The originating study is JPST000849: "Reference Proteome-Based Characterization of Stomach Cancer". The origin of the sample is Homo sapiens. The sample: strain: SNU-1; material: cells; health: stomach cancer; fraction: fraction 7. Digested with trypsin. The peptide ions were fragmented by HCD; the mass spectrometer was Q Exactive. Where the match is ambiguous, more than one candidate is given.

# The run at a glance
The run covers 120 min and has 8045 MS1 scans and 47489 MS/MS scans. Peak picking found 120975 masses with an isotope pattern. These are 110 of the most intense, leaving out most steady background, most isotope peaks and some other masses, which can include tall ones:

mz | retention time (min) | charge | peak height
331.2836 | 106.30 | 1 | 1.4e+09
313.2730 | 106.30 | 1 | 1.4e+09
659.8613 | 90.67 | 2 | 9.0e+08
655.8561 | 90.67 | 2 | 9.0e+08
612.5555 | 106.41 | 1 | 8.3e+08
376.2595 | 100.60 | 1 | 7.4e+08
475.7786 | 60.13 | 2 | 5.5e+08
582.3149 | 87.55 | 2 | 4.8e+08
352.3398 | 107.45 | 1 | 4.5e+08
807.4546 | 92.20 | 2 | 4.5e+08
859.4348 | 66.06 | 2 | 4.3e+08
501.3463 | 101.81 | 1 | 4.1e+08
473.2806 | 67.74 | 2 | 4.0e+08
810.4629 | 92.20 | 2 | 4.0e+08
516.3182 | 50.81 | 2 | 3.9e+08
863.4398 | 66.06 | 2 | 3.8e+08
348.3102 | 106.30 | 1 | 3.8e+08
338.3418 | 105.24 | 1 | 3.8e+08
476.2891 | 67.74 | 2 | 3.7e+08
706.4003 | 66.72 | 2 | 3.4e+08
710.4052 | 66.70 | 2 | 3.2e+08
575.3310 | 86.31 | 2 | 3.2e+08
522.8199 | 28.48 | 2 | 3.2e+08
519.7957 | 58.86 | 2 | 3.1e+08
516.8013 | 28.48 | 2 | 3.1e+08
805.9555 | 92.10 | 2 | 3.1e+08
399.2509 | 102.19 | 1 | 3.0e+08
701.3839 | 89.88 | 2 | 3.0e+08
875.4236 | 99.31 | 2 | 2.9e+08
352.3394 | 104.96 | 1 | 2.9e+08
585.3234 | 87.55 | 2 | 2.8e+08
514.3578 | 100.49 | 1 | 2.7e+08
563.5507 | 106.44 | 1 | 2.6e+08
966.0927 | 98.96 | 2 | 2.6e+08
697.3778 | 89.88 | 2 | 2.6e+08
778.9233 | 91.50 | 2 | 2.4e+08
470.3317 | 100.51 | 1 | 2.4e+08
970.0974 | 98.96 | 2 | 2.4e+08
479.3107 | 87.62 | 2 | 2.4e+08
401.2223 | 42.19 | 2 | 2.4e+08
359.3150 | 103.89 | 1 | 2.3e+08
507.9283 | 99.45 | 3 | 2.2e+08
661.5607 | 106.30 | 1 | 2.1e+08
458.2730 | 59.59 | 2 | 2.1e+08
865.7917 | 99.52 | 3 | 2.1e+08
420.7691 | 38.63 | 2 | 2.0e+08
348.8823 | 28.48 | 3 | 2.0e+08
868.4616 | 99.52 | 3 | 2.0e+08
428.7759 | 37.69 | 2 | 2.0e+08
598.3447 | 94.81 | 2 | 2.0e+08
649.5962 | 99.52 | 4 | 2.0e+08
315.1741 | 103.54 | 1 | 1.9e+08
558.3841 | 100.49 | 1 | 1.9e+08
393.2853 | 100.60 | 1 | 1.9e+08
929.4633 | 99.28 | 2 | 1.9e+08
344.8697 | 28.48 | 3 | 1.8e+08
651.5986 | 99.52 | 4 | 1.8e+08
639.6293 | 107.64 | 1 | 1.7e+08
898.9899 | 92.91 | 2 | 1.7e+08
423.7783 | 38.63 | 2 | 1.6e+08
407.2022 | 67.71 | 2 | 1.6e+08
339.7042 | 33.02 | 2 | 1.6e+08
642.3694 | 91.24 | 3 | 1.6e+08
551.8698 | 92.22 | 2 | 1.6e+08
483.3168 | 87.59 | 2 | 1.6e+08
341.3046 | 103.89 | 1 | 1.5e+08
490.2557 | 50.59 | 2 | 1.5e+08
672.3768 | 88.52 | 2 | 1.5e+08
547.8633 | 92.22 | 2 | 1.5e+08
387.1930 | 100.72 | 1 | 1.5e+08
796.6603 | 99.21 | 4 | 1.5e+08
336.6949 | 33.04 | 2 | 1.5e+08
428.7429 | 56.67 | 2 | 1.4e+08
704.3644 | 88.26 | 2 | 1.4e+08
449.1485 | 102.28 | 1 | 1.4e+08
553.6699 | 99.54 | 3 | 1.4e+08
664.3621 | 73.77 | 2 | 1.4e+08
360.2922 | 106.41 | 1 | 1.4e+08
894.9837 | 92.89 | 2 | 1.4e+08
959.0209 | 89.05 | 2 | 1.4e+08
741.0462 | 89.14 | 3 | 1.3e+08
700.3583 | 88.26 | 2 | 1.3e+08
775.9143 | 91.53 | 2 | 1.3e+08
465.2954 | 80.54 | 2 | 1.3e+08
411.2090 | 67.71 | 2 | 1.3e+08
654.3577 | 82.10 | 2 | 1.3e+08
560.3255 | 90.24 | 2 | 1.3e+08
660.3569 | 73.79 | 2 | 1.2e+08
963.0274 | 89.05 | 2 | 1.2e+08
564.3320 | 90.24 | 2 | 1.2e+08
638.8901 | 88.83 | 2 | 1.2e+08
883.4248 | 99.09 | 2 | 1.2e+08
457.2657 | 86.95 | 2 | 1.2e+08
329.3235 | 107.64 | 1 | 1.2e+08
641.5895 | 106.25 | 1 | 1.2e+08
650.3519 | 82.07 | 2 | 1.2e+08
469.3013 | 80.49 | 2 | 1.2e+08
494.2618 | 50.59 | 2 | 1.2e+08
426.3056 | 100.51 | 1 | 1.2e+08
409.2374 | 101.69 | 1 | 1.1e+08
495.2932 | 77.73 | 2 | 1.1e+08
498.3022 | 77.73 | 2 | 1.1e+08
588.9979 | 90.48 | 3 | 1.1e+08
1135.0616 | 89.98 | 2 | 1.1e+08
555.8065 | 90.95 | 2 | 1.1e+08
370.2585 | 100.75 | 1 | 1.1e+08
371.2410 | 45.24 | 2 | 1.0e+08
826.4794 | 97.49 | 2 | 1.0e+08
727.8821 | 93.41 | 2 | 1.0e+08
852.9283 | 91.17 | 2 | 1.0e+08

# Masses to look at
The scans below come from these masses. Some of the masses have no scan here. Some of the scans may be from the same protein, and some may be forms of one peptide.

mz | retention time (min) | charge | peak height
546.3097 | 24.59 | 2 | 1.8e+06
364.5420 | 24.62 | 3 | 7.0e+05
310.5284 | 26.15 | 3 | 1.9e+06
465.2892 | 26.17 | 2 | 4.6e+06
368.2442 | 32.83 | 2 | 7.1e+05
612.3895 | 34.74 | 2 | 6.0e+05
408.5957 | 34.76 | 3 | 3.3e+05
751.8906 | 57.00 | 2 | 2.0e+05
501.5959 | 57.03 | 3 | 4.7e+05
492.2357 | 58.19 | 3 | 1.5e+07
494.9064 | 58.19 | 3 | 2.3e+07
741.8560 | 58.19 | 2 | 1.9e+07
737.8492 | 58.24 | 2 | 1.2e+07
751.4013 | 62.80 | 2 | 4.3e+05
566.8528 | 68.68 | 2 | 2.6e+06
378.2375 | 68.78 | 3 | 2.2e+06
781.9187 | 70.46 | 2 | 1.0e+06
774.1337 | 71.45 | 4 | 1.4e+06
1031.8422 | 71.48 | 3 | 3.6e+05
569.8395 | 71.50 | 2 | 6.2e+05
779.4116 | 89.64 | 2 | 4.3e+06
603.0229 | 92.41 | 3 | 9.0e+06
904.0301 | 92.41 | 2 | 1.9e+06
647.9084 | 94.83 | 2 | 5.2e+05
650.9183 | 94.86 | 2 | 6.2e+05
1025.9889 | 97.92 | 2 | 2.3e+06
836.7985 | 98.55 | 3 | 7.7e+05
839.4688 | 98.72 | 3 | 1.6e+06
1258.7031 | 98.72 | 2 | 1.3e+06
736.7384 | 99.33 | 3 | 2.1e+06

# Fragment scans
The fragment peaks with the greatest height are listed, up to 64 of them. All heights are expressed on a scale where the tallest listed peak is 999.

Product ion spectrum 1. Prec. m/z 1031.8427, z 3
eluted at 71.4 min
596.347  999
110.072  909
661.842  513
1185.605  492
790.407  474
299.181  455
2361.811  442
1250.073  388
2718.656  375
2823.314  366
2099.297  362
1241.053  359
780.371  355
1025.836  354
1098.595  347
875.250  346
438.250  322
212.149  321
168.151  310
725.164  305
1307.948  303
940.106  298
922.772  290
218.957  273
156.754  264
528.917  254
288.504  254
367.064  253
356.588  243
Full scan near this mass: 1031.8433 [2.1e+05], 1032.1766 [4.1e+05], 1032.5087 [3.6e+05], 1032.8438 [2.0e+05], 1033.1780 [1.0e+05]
Ranking:
1. AAVSHWQQQSYLDSGIHSGATTTAPSLSGK[Label:13C(6)15N(2)]: good, 90%
Peak assignments: imm. H (110.072); y2 (212.149); y3 (299.181); y6 (596.347); y14^2 (661.842); b7 (780.371); y17^2 (790.407); prec-H2O^3 (1025.836); y12 (1098.595); y13 (1185.605); b24-NH3^2 (1241.053)

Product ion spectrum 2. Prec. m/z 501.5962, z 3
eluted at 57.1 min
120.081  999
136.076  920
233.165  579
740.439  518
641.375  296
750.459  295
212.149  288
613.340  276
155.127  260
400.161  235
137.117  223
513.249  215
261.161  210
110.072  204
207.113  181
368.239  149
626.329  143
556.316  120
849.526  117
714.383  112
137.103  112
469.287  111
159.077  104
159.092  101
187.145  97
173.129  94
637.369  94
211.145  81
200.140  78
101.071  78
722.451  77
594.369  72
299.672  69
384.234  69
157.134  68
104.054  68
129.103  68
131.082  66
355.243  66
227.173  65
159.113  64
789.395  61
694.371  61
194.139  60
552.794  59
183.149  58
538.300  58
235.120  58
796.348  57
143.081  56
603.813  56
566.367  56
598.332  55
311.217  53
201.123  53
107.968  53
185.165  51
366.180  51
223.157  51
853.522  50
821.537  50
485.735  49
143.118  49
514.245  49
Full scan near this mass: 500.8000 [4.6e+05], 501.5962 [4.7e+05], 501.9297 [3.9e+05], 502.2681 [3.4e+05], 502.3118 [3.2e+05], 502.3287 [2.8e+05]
Ranking:
1. FDHILYTGSTGVGK[Label:13C(6)15N(2)]: firm, 99%
Peak assignments: imm. H (110.072); imm. F (120.081); TG-CO internal (131.082); imm. Y (136.076); y1-H2O (137.117); y1 (155.127); TG internal (159.077); y2-H2O (194.139); y2 (212.149); y3 (311.217); DHI internal (366.180); y4 (368.239); b3 (400.161); y5 (469.287); b4 (513.249); y6-H2O (538.300); y6 (556.316); a5 (598.332); y7 (613.340); b5 (626.329); y8 (714.383); b6 (789.395)

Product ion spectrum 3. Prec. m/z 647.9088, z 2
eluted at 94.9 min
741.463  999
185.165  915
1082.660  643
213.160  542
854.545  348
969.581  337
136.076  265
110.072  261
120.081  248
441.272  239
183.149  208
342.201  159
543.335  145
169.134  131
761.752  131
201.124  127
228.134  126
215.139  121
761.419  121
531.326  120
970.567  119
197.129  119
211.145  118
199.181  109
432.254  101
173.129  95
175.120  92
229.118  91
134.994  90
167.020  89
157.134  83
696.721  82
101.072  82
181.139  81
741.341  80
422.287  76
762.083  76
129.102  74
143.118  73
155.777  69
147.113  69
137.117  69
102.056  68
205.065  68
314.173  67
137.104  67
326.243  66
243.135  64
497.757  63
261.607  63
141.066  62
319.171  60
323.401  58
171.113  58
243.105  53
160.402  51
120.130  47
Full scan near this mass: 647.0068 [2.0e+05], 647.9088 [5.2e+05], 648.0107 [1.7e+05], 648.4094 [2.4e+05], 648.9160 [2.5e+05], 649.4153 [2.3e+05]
Ranking:
1. VILDLPLVIGSR: firm, 99%
Peak assignments: IG-CO internal (143.118); IG internal (171.113); y1 (175.120); LP-CO internal (183.149); a2 (185.165); LD-CO internal (201.124); LP internal (211.145); b2 (213.160); LD internal (229.118); y3 (319.171); b3 (326.243); ILD internal (342.201); y4 (432.254); b4 (441.272); y5 (531.326); y7 (741.463); y8 (854.545); y9 (969.581); y10 (1082.660)

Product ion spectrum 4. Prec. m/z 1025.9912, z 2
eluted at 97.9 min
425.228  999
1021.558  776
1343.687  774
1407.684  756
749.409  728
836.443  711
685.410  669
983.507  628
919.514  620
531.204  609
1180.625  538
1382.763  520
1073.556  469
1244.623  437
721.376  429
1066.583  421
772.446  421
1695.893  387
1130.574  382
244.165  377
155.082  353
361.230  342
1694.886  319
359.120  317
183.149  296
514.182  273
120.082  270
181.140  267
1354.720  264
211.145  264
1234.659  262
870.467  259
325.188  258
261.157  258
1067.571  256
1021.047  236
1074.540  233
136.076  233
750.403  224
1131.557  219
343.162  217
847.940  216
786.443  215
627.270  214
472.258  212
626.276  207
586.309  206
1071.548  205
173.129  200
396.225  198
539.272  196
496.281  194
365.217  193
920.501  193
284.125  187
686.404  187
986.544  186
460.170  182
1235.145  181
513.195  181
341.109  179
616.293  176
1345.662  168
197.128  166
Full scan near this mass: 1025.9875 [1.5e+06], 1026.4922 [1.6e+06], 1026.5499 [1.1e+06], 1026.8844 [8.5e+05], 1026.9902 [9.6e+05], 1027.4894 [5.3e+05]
Ranking:
1. ATENDIYNFFSPLNPM[Oxidation]R[Label:13C(6)]: firm, 99%
Peak assignments: imm. F (120.082); imm. Y (136.076); b2-H2O (155.082); y1 (181.140); b3-H2O (284.125); PLN internal (325.188); END-H2O internal (341.109); NDI internal (343.162); END internal (359.120); y3-CH4SO (361.230); y3 (425.228); TEND internal (460.170); b5-H2O (513.195); b5-NH3 (514.182); b5 (531.204); y4 (539.272); b6-H2O (626.276); b6-NH3 (627.270); y6-CH4SO (685.410); y6 (749.409); y7-CH4SO (772.446); y7 (836.443); y8-CH4SO (919.514); y8 (983.507); y9-CH4SO (1066.583); y9 (1130.574); y10-CH4SO (1180.625); y10 (1244.623); y11-CH4SO (1343.687); y11 (1407.684)

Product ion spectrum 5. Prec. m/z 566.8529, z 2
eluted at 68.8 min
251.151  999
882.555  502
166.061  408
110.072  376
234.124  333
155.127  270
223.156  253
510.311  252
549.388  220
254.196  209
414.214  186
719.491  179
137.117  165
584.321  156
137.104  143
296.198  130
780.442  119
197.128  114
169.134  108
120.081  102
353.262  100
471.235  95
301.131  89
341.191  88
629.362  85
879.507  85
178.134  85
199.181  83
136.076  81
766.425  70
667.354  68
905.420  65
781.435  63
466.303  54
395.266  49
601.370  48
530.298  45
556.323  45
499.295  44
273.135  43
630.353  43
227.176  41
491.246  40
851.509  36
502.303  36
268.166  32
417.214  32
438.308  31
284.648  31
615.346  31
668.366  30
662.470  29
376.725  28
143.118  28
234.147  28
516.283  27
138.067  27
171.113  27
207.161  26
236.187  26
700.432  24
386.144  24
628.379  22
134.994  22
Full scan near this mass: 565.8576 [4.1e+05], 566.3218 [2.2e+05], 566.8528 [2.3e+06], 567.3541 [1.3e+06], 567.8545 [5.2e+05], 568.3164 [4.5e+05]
Ranking:
1. LHYGLPVVVK[Label:13C(6)15N(2)]: firm, 99%
Peak assignments: imm. H (110.072); imm. Y (136.076); y1-H2O (137.117); GL-CO internal (143.118); y1 (155.127); PV-CO internal (169.134); GL internal (171.113); PV internal (197.128); a2 (223.156); y2-H2O (236.187); b2 (251.151); y2 (254.196); GLP internal (268.166); HY-CO internal (273.135); PVV internal (296.198); HY internal (301.131); b6^2 (341.191); y3 (353.262); PVVV internal (395.266); b3 (414.214); b4 (471.235); y9^2 (510.311); y5 (549.388); a5 (556.323); b5 (584.321); y6 (662.470); y7 (719.491); b7 (780.442); b8 (879.507); y8 (882.555)

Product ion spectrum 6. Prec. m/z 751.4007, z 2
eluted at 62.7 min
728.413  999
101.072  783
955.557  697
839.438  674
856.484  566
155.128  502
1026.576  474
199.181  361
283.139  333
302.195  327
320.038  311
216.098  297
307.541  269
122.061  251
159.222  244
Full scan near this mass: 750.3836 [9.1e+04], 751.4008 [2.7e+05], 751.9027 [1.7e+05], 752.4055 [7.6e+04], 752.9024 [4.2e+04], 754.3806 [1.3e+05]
Ranking:
1. LSQM[Oxidation]AVQGLQQFK[Label:13C(6)15N(2)]: firm, 99%
Peak assignments: imm. Q (101.072); y1 (155.128); SQ internal (216.098); y2 (302.195); y6 (728.413); y7-NH3 (839.438); y7 (856.484); y8 (955.557); y9 (1026.576)

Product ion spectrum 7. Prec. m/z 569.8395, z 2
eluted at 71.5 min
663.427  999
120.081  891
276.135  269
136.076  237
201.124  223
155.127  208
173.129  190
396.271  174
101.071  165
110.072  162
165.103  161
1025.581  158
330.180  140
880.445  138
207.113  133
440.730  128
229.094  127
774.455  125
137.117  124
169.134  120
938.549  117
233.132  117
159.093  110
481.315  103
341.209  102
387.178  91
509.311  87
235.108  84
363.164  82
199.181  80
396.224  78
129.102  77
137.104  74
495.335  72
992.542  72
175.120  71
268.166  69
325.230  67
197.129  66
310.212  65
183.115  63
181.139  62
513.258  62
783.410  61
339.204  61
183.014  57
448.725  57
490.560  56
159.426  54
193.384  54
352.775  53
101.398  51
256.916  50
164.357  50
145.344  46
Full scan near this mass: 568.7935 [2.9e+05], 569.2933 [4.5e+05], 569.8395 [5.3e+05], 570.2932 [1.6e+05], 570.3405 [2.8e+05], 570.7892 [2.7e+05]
Ranking:
1. ISFQPAVAGIK[Label:13C(6)15N(2)]: firm, 99%
Peak assignments: imm. Q (101.071); imm. F (120.081); y1-H2O (137.117); y1 (155.127); a2 (173.129); b2-H2O (183.115); b2 (201.124); SF-CO internal (207.113); SF internal (235.108); PAV internal (268.166); FQ internal (276.135); y3 (325.230); b3-H2O (330.180); PAVA internal (339.204); SFQ internal (363.164); QPAV internal (396.224); y4 (396.271); y5 (495.335); y7 (663.427); y8-NH3 (774.455); y9 (938.549); y10 (1025.581)

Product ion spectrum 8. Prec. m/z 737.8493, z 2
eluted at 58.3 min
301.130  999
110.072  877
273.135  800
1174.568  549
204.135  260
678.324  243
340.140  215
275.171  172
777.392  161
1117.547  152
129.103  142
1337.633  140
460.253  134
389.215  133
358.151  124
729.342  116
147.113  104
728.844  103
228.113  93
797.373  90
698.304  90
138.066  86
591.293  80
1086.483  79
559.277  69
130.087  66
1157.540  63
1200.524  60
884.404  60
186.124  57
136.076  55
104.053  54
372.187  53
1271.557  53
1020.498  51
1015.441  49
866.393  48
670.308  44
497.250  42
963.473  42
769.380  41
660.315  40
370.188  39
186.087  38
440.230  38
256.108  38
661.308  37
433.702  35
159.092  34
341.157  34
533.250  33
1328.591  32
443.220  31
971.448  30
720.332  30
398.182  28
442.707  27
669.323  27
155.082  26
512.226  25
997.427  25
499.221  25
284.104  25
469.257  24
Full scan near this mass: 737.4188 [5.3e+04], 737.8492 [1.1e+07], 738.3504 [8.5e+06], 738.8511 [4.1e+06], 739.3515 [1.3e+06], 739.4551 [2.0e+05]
Ranking:
1. HYGPGWVSMANAGK: firm, 99%
Peak assignments: imm. M (104.053); imm. H (110.072); y1-H2O (129.103); y1-NH3 (130.087); imm. Y (136.076); y1 (147.113); GP internal (155.082); imm. W (159.092); AN internal (186.087); y2-H2O (186.124); y2 (204.135); a2 (273.135); y3 (275.171); b2 (301.130); b3-H2O (340.140); b3 (358.151); y4-NH3 (372.187); y4 (389.215); GPGW internal (398.182); b8-H2O^2 (433.702); PGWV internal (440.230); b8^2 (442.707); y5-NH3 (443.220); y5 (460.253); b9-H2O^2 (499.221); b5 (512.226); y11^2 (559.277); y6 (591.293); y7-H2O (660.315); y13^2 (669.323); a6 (670.308); y7 (678.324); b6 (698.304); prec-H2O^2 (728.844); prec-NH3^2 (729.342); a7 (769.380); y8 (777.392); b7 (797.373); b8-H2O (866.393); b8 (884.404); y9 (963.473); b9-H2O (997.427); b9 (1015.441); y10 (1020.498); b10 (1086.483); y11 (1117.547); y12-NH3 (1157.540); y12 (1174.568); b11 (1200.524); b12 (1271.557); b13 (1328.591); y13 (1337.633)

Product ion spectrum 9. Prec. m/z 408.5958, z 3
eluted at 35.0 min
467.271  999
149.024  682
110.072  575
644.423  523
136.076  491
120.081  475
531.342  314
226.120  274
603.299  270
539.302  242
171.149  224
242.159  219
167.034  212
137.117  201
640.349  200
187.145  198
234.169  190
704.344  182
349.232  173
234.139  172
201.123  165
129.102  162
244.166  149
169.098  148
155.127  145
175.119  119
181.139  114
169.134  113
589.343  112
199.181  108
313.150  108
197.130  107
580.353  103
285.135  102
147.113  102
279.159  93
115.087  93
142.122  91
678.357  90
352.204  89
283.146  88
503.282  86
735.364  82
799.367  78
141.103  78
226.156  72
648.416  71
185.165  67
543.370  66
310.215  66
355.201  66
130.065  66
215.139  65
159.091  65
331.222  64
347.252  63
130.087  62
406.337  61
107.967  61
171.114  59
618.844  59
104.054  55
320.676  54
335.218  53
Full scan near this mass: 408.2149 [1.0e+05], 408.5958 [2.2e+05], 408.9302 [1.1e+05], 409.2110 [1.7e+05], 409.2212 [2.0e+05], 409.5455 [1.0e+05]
Ranking:
1. K[Label:13C(6)15N(2)]PTPVLLPQSK[Label:13C(6)15N(2)]: firm, 99%
Peak assignments: y1-H2O (137.117); y1 (155.127); y4^2 (234.139); b2 (234.169); y2 (242.159); PVL internal (310.215); PQS internal (313.150); b3 (335.218); y3-H2O (352.204); y4 (467.271); b5 (531.342); y5 (580.353); b6 (644.423)

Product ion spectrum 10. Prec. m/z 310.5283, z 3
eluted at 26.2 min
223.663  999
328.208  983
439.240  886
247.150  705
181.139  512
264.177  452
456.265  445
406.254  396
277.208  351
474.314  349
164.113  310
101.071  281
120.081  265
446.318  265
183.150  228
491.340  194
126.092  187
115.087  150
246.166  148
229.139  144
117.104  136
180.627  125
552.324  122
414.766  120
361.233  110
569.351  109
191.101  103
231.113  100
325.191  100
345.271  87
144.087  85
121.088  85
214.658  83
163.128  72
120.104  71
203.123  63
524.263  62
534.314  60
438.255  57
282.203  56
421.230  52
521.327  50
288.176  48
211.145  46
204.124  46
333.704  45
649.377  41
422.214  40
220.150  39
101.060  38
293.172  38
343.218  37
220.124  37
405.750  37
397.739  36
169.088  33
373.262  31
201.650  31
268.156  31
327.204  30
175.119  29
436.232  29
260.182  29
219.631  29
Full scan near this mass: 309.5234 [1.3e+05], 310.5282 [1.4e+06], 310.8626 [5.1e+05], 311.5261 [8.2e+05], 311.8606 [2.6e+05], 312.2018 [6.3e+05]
Ranking:
1. TR[Label:13C(6)]PLQFR[Label:13C(6)]: firm, 99%
Peak assignments: imm. Q (101.071); imm. F (120.081); y1-H2O (163.128); y1-NH3 (164.113); y1 (181.139); PL-CO internal (183.150); PL internal (211.145); y3-NH3^2 (220.124); b2-H2O (246.166); b2-NH3 (247.150); R[Label:13C(6)]P internal (260.182); b2 (264.177); y5-NH3^2 (325.191); y2 (328.208); y5^2 (333.704); b3-H2O (343.218); b3 (361.233); y6-NH3^2 (406.254); y6^2 (414.766); y3-H2O (438.255); y3-NH3 (439.240); a4 (446.318); y3 (456.265); b4 (474.314); y4-NH3 (552.324); y4 (569.351); y5-NH3 (649.377)

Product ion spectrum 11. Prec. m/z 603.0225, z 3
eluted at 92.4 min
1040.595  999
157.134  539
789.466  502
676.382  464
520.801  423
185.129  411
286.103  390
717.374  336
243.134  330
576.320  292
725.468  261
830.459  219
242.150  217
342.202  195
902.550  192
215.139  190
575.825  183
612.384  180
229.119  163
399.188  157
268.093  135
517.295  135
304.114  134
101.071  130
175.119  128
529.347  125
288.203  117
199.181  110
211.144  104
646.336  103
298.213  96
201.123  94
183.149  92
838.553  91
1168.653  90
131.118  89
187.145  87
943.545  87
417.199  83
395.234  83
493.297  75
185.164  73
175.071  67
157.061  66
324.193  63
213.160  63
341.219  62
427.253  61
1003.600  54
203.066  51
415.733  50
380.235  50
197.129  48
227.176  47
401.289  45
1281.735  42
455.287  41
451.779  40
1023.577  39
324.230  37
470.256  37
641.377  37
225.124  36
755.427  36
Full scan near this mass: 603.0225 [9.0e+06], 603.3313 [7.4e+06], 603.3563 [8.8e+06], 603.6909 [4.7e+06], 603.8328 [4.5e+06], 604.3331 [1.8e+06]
Ranking:
1. ALIEVLQPLIAEHQAR[Label:13C(6)]: firm, 99%
Peak assignments: imm. Q (101.071); a2 (157.134); PL-CO internal (183.149); b2 (185.129); VL-CO internal (185.164); LI-CO internal (199.181); EV-CO internal (201.123); PL internal (211.144); VL internal (213.160); IE-CO internal (215.139); IE-H2O internal (225.124); LI internal (227.176); EV internal (229.119); LQ internal (242.150); IE internal (243.134); b3 (298.213); IEV-H2O internal (324.193); PLI internal (324.230); VLQ internal (341.219); IEV internal (342.202); y3 (380.235); y7^2 (415.733); b4 (427.253); LIEV internal (455.287); y4 (517.295); y9^2 (520.801); y10-H2O^2 (575.825); y10-NH3^2 (576.320); y11^2 (641.377); y5 (646.336); y6 (717.374); y13^2 (755.427); y7 (830.459); y8 (943.545); y9-NH3 (1023.577); y9 (1040.595); y10 (1168.653); y11 (1281.735)

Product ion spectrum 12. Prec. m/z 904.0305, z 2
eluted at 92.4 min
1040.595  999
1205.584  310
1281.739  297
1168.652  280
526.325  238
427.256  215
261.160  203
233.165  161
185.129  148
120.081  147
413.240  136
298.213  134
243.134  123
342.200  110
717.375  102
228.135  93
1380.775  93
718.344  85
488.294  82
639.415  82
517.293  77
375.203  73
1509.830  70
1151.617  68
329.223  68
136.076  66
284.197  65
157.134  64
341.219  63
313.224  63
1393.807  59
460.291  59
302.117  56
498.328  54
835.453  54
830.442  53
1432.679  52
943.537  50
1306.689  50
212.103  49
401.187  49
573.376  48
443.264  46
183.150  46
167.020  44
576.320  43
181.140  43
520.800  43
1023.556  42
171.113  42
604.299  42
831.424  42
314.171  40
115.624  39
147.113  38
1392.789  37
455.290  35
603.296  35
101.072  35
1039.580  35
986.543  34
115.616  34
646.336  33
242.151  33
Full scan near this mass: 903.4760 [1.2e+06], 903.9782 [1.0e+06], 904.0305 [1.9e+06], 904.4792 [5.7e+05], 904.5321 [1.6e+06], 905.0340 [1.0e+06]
The same neutral mass as scan 11, in a different charge state and at about the same time. Shared peaks include that scan's y4, y5, y6, y8, y9, y9^2, y10 and y11.
Ranking:
1. ALIEVLQPLIAEHQAR[Label:13C(6)]: firm, 99%
Peak assignments: imm. Q (101.072); a2 (157.134); y1 (181.140); b2 (185.129); LQ internal (242.151); IE internal (243.134); b3 (298.213); IAE internal (314.171); VLQ internal (341.219); IEV internal (342.200); b4 (427.256); a5 (498.328); y4 (517.293); y9^2 (520.800); b5 (526.325); y10-NH3^2 (576.320); b6 (639.415); y5 (646.336); y6 (717.375); y8 (943.537); y9 (1040.595); y10-NH3 (1151.617); y10 (1168.652); y11 (1281.739)

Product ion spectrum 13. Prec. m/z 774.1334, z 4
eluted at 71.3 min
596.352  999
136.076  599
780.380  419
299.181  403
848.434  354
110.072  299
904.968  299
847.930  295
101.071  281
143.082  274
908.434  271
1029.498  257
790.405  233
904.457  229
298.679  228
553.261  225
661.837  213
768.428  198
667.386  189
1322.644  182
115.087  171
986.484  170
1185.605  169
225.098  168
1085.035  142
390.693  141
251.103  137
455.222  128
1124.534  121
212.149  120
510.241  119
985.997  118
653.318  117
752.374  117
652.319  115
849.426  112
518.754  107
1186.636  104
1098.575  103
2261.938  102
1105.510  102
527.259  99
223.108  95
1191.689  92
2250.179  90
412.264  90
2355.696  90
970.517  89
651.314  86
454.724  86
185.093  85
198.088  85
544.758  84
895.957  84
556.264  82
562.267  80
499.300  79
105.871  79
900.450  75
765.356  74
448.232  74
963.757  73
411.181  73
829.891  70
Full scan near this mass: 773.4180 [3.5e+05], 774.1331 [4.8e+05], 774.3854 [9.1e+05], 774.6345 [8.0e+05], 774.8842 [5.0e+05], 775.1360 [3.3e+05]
Same neutral mass as scan 1, in a different charge state and at about the same time. The peaks in common include that scan's b7, y2, y3, y6, y12, y13, y14^2 and y17^2.
Ranking:
1. AAVSHWQQQSYLDSGIHSGATTTAPSLSGK[Label:13C(6)15N(2)]: firm, 99%
Peak assignments: imm. Q (101.071); imm. H (110.072); a2 (115.087); imm. Y (136.076); b2 (143.082); PS internal (185.093); y2 (212.149); SY-CO internal (223.108); SH internal (225.098); SY internal (251.103); y6^2 (298.679); y3 (299.181); b7^2 (390.693); SHW internal (411.181); y4 (412.264); b5-H2O (448.232); b8^2 (454.724); y5 (499.300); b9-NH3^2 (510.241); b9^2 (518.754); b10-H2O^2 (553.261); b10^2 (562.267); y6 (596.352); b6 (652.319); y14-NH3^2 (653.318); y14^2 (661.837); y7 (667.386); y8 (768.428); b7 (780.380); y17^2 (790.405); b15^2 (829.891); y18^2 (847.930); y18^2 M+1 (848.434); y19-NH3^2 (895.957); y19^2 (904.457); b8 (908.434); y10 (970.517); y20^2 (985.997); y21^2 (1029.498); y22-NH3^2 (1085.035); y12 (1098.575); b10-H2O (1105.510); y13 (1185.605)

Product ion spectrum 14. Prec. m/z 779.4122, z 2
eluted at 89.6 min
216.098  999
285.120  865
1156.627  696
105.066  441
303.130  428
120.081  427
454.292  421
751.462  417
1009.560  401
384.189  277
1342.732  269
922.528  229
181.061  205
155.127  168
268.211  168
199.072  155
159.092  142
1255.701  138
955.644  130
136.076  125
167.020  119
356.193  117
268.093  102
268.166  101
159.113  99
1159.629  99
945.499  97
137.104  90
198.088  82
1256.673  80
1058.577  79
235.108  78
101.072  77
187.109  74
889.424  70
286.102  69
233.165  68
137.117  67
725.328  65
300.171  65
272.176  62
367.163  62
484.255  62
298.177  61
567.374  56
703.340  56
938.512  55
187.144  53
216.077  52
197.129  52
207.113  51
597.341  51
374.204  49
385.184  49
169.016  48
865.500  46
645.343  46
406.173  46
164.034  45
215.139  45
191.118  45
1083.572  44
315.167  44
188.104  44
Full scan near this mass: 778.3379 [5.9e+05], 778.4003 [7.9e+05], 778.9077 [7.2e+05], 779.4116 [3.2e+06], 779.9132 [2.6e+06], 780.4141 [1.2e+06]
Ranking:
1. SQSVFSGNPSIWLK[Label:13C(6)15N(2)]: firm, 99%
Peak assignments: imm. Q (101.072); imm. F (120.081); y1-H2O (137.117); y1 (155.127); imm. W (159.092); SV-CO internal (159.113); SV internal (187.109); a2 (188.104); b2-H2O (198.088); b2-NH3 (199.072); FS-CO internal (207.113); b2 (216.098); FS internal (235.108); y2 (268.211); IW-CO internal (272.176); b3-H2O (285.120); b3-NH3 (286.102); PSI internal (298.177); IW internal (300.171); b3 (303.130); QSV internal (315.167); b4-H2O (384.189); FSGN internal (406.173); y3 (454.292); PSIW internal (484.255); y4 (567.374); PSIWL internal (597.341); y6 (751.462); y7 (865.500); y8 (922.528); y9 (1009.560); y10 (1156.627); y11 (1255.701); y12 (1342.732)

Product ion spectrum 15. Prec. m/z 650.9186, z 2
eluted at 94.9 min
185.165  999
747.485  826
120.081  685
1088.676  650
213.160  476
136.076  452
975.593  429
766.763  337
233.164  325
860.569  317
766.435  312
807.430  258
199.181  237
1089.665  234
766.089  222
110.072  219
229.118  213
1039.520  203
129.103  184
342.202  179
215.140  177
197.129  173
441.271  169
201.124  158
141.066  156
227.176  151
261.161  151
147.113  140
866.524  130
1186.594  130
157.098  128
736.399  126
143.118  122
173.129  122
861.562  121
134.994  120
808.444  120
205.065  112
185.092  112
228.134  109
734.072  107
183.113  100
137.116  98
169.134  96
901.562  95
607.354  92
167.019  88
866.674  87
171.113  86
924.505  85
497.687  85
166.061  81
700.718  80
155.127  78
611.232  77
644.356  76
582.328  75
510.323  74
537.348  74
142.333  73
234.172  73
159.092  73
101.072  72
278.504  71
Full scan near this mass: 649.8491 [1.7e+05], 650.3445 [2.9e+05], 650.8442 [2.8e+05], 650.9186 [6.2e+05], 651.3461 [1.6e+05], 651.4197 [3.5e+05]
Relative to scan 3, the neutral mass is about 6.02 Da heavier. The peaks in common include scan 3's b2 and b4. Shifted by that mass: that scan's y5 to 537.348, y7 to 747.485, y8 to 860.569, y9 to 975.593, y10 to 1088.676.
Ranking:
1. VILDLPLVIGSR[Label:13C(6)]: good, 85%
2. anything else: speculative, 15%
Peak assignments: a2 (185.165); b2 (213.160); ILD internal (342.202); b4 (441.271); y5 (537.348); y7 (747.485); y8 (860.569); y9 (975.593); y10 (1088.676)

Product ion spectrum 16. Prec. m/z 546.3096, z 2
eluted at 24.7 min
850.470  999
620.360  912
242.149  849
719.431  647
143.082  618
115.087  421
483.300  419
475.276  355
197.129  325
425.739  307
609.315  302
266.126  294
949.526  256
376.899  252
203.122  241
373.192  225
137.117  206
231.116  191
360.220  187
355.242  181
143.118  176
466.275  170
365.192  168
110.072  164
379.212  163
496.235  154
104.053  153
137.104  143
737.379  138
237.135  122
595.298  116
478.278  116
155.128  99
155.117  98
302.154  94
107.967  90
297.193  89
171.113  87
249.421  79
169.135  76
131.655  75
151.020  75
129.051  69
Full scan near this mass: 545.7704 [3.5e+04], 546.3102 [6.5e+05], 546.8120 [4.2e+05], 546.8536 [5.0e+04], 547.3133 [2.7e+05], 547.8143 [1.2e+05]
Ranking:
1. AAVMVHQLSK[Label:13C(6)15N(2)]: firm, 99%
Peak assignments: imm. M (104.053); imm. H (110.072); a2 (115.087); y1-H2O (137.117); b2 (143.082); AV-CO internal (143.118); y1 (155.128); AV internal (171.113); VM-CO internal (203.122); VM internal (231.116); VH internal (237.135); b3 (242.149); HQ internal (266.126); AVM internal (302.154); y3 (355.242); y6^2 (360.220); VHQ internal (365.192); b4 (373.192); HQL internal (379.212); b8^2 (425.739); y4-NH3 (466.275); y8^2 (475.276); VHQL internal (478.278); y4 (483.300); MVHQ internal (496.235); b6 (609.315); y5 (620.360); y6 (719.431); b7 (737.379); b8 (850.470); y8 (949.526)

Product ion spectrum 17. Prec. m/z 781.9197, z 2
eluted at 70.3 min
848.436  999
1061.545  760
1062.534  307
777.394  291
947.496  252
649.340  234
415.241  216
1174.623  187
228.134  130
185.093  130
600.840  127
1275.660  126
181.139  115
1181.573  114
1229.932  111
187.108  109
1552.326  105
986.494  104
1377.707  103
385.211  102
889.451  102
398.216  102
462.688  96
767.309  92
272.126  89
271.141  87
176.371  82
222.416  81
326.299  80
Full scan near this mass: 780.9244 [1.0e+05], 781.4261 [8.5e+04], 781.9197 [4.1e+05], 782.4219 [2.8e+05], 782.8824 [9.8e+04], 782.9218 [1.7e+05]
Ranking:
1. VSTTLNVAQAYYAR[Label:13C(6)]: firm, 99%
Peak assignments: y1 (181.139); b2 (187.108); LN internal (228.134); AQA internal (271.141); y3-NH3 (398.216); y3 (415.241); y5 (649.340); y6 (777.394); y7 (848.436); y8 (947.496); y9 (1061.545); y10 (1174.623); y11 (1275.660)

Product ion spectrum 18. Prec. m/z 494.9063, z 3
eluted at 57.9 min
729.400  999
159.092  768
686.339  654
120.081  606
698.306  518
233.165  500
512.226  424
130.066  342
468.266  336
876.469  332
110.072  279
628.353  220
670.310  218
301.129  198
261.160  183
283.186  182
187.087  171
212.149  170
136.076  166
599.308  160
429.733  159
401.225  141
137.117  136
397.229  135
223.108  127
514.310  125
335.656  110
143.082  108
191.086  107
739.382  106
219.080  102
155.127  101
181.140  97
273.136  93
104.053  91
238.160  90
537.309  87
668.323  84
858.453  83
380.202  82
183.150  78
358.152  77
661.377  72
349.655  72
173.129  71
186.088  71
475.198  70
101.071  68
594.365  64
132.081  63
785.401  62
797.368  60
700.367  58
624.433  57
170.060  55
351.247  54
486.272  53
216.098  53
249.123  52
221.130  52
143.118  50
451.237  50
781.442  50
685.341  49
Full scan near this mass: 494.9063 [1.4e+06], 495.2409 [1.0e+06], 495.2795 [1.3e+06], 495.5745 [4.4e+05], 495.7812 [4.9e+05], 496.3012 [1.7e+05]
Against scan 8, this peptide measures about 8.01 Da heavier. The peaks in common include that scan's b2, b3, b5, b6 and b7. Moved by the same mass: that scan's y1 to 155.127, y2 to 212.149, y3 to 283.186, y4 to 397.229, y5 to 468.266.
Ranking:
1. HYGPGWVSMANAGK[Label:13C(6)15N(2)]: firm, 99%
Peak assignments: imm. M (104.053); imm. H (110.072); imm. Y (136.076); y1-H2O (137.117); y1 (155.127); imm. W (159.092); AN internal (186.088); SM-CO internal (191.086); y2 (212.149); SM internal (219.080); a2 (273.136); y3 (283.186); b2 (301.129); b6^2 (349.655); b3 (358.152); y4-NH3 (380.202); y4 (397.229); y5-NH3 (451.237); y5 (468.266); b5 (512.226); y6 (599.308); y7-H2O (668.323); a6 (670.310); y7 (686.339); b6 (698.306); y8 (785.401); b7 (797.368)

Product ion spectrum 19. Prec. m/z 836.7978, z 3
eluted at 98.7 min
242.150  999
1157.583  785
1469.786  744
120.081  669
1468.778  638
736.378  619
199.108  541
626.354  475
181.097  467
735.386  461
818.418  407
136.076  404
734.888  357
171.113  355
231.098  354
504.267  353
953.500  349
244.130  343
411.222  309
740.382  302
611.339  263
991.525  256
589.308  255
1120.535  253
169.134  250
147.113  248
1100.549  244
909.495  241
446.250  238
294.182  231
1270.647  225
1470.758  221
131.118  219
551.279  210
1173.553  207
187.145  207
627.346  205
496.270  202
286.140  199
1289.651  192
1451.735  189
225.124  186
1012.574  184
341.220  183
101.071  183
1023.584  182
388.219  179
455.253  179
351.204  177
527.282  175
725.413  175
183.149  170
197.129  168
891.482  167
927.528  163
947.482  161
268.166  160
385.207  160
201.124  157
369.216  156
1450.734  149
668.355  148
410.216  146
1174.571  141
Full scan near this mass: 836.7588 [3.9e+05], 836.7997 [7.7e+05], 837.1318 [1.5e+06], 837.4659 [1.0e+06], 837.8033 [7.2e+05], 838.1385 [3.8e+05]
Ranking:
1. LQVGEVVTTIPTIGFNVETVTYK: good, 90%
Peak assignments: imm. Q (101.071); imm. F (120.081); imm. Y (136.076); y1 (147.113); IG internal (171.113); PT-H2O internal (181.097); PT internal (199.108); VT internal (201.124); b2-NH3 (225.124); ET internal (231.098); b2 (242.150); VGE internal (286.140); b3 (341.220); PTIG internal (369.216); VGEV internal (385.207); y3 (411.222); b5 (527.282); y5 (611.339); b6 (626.354); b7 (725.413); y13^2 (734.888); y13^2 M+1 (735.386); y6 (740.382); b9-H2O (909.495); b9 (927.528); y8 (953.500); b10-NH3 (1023.584); y9 (1100.549); y10 (1157.583); y11 (1270.647); y13-H2O (1450.734); y13-NH3 (1451.735); y13 (1468.778); y13 M+1 (1469.786)

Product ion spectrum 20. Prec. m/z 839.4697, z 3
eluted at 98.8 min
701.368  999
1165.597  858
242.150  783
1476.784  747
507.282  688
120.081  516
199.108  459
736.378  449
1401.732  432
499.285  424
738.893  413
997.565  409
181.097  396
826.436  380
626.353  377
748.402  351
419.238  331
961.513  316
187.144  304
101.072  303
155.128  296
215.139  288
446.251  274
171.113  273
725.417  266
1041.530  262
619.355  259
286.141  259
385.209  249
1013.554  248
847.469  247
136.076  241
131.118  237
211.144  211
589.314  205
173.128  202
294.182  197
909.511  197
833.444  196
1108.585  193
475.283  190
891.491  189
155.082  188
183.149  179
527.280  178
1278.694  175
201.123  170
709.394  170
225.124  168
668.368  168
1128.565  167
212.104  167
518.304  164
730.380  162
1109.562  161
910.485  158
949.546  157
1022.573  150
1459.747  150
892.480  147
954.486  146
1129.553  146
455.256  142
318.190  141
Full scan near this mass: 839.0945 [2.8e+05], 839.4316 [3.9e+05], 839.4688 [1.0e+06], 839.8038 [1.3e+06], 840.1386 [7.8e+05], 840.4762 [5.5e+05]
Against scan 19, the neutral mass is about 8.02 Da heavier. Shared peaks include that scan's b2, b5, b6 and b7. Shifted by that mass: scan 19's y1 to 155.128, y3 to 419.238, y5 to 619.355, y6 to 748.402, y8 to 961.513.
Ranking:
1. LQVGEVVTTIPTIGFNVETVTYK[Label:13C(6)15N(2)]: good, 90%
Peak assignments: imm. Q (101.072); imm. F (120.081); imm. Y (136.076); y1 (155.128); IG internal (171.113); VT-CO internal (173.128); PT-H2O internal (181.097); IP-CO internal (183.149); TI-CO internal (187.144); PT internal (199.108); VT internal (201.123); IP internal (211.144); TI internal (215.139); b2-NH3 (225.124); b2 (242.150); VGE internal (286.141); y2 (318.190); VGEV internal (385.209); y3 (419.238); a5 (499.285); y4 (518.304); b5 (527.280); y5 (619.355); b6 (626.353); b7 (725.417); y6-H2O (730.380); y13^2 (738.893); y6 (748.402); y7 (847.469); b9-H2O (909.511); b9-NH3 (910.485); y8 (961.513); b10-H2O (1022.573); y9 (1108.585); y10 (1165.597); y11 (1278.694); y13-NH3 (1459.747); y13 (1476.784)

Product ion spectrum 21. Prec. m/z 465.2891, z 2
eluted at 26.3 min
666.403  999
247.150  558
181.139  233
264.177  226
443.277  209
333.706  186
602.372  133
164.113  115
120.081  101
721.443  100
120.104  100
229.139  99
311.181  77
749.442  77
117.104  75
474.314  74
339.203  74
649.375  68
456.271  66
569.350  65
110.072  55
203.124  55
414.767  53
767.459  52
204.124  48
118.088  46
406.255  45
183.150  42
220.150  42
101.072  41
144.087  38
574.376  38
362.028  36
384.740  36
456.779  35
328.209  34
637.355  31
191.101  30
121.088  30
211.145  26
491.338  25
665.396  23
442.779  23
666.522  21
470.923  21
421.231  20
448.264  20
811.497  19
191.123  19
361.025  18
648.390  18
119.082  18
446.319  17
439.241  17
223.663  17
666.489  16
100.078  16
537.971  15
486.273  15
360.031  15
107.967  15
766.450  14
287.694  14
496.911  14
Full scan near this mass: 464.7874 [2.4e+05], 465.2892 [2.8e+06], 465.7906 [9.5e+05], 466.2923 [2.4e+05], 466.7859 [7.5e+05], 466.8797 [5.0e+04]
Same neutral mass as scan 10, at another charge and at about the same time. The peaks in common include scan 10's b2, b4, y1, y2, y3, y4, y5^2 and y6^2.
Ranking:
1. TR[Label:13C(6)]PLQFR[Label:13C(6)]: firm, 99%
Peak assignments: imm. Q (101.072); imm. F (120.081); y1-NH3 (164.113); y1 (181.139); PL-CO internal (183.150); PL internal (211.145); b2-NH3 (247.150); b2 (264.177); y2-NH3 (311.181); y2 (328.209); y5^2 (333.706); PLQ internal (339.203); y6-NH3^2 (406.255); y6^2 (414.767); y3-NH3 (439.241); a4 (446.319); y3 (456.271); prec-NH3^2 (456.779); b4 (474.314); PLQF internal (486.273); y4 (569.350); a5 (574.376); b5 (602.372); y5-NH3 (649.375); y5 (666.403); a6 (721.443); b6 (749.442); y6-NH3 (811.497)

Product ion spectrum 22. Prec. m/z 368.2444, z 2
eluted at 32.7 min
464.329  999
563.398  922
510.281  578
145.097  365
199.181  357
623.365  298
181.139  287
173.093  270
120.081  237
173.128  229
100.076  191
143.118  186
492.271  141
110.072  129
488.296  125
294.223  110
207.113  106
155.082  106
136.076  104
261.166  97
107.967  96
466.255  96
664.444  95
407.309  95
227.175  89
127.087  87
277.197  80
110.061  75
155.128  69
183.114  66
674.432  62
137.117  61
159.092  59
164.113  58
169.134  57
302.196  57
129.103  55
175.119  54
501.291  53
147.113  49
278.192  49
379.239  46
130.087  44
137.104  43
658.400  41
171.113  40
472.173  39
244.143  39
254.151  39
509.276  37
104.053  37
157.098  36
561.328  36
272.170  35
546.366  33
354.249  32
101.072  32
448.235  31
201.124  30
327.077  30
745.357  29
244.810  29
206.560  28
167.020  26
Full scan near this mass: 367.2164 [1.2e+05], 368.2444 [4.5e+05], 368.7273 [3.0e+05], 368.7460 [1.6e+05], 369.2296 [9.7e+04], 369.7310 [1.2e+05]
Ranking:
1. ATVGLIR[Label:13C(6)]: firm, 99%
Peak assignments: VG-CO internal (129.103); GL-CO internal (143.118); a2 (145.097); b2-H2O (155.082); VG internal (157.098); y1-NH3 (164.113); GL internal (171.113); b2 (173.093); TV-CO internal (173.128); y1 (181.139); TV-H2O internal (183.114); LI-CO internal (199.181); TV internal (201.124); LI internal (227.175); b3-H2O (254.151); y2-NH3 (277.197); y2 (294.223); y3 (407.309); y4 (464.329); y5-NH3 (546.366); y5 (563.398); y6 (664.444)

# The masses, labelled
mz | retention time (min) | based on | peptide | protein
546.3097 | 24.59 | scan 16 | AAVMVHQLSK[Label:13C(6)15N(2)] | CTNNB1
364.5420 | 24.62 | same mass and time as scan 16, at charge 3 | AAVMVHQLSK[Label:13C(6)15N(2)] | CTNNB1
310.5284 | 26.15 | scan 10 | TR[Label:13C(6)]PLQFR[Label:13C(6)] | ALDH3A1
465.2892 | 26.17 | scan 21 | TR[Label:13C(6)]PLQFR[Label:13C(6)] | ALDH3A1
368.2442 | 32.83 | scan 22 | ATVGLIR[Label:13C(6)] | CTNNB1
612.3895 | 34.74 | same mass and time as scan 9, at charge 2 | K[Label:13C(6)15N(2)]PTPVLLPQSK[Label:13C(6)15N(2)] | SEC63
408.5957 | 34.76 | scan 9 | K[Label:13C(6)15N(2)]PTPVLLPQSK[Label:13C(6)15N(2)] | SEC63
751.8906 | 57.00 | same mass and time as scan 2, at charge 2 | FDHILYTGSTGVGK[Label:13C(6)15N(2)] | ALDH3A1
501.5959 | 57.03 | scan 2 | FDHILYTGSTGVGK[Label:13C(6)15N(2)] | ALDH3A1
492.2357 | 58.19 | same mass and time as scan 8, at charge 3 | HYGPGWVSMANAGK | PPIB
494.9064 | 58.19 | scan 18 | HYGPGWVSMANAGK[Label:13C(6)15N(2)] | PPIB
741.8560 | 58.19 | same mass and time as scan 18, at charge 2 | HYGPGWVSMANAGK[Label:13C(6)15N(2)] | PPIB
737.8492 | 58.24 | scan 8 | HYGPGWVSMANAGK | PPIB
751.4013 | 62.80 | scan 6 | LSQM[Oxidation]AVQGLQQFK[Label:13C(6)15N(2)] | SEC63
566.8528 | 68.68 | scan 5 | LHYGLPVVVK[Label:13C(6)15N(2)] | CTNNB1
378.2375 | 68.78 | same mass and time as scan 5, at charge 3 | LHYGLPVVVK[Label:13C(6)15N(2)] | CTNNB1
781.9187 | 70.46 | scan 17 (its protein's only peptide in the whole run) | VSTTLNVAQAYYAR[Label:13C(6)] | MYO1B (rests on one peptide)
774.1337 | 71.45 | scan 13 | AAVSHWQQQSYLDSGIHSGATTTAPSLSGK[Label:13C(6)15N(2)] | CTNNB1
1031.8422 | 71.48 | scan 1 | AAVSHWQQQSYLDSGIHSGATTTAPSLSGK[Label:13C(6)15N(2)] | CTNNB1
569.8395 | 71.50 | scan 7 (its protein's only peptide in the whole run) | ISFQPAVAGIK[Label:13C(6)15N(2)] | ITM2C (rests on one peptide)
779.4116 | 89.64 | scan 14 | SQSVFSGNPSIWLK[Label:13C(6)15N(2)] | TMEM214
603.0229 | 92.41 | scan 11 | ALIEVLQPLIAEHQAR[Label:13C(6)] | WARS1
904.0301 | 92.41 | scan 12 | ALIEVLQPLIAEHQAR[Label:13C(6)] | WARS1
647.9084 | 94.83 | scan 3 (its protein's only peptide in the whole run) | VILDLPLVIGSR | TXNIP (rests on one peptide)
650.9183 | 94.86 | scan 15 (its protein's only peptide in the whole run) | VILDLPLVIGSR[Label:13C(6)] | TXNIP (rests on one peptide)
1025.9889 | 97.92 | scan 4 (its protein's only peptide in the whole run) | ATENDIYNFFSPLNPM[Oxidation]R[Label:13C(6)] | HNRNPH2 (rests on one peptide)
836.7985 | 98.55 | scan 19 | LQVGEVVTTIPTIGFNVETVTYK | ARL1
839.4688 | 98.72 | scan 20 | LQVGEVVTTIPTIGFNVETVTYK[Label:13C(6)15N(2)] | ARL1
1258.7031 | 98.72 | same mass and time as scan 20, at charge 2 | LQVGEVVTTIPTIGFNVETVTYK[Label:13C(6)15N(2)] | ARL1
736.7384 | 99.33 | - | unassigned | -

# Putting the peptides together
- Scans 1, 5, 13, 16 and 22: 4 peptides of Catenin beta-1 (CTNNB1, P35222). These scans cover residues 20-49, 171-180, 487-496 and 509-515 of its 781 residues.
- Scans 2, 10 and 21: 2 peptides of Aldehyde dehydrogenase, dimeric NADP-preferring (ALDH3A1, P30838). These scans cover residues 20-26 and 181-194 of its 453 residues.
- Scans 6 and 9: 2 peptides of Translocation protein SEC63 homolog (SEC63, Q9UGP8). These scans cover residues 369-381 and 535-545 of its 760 residues.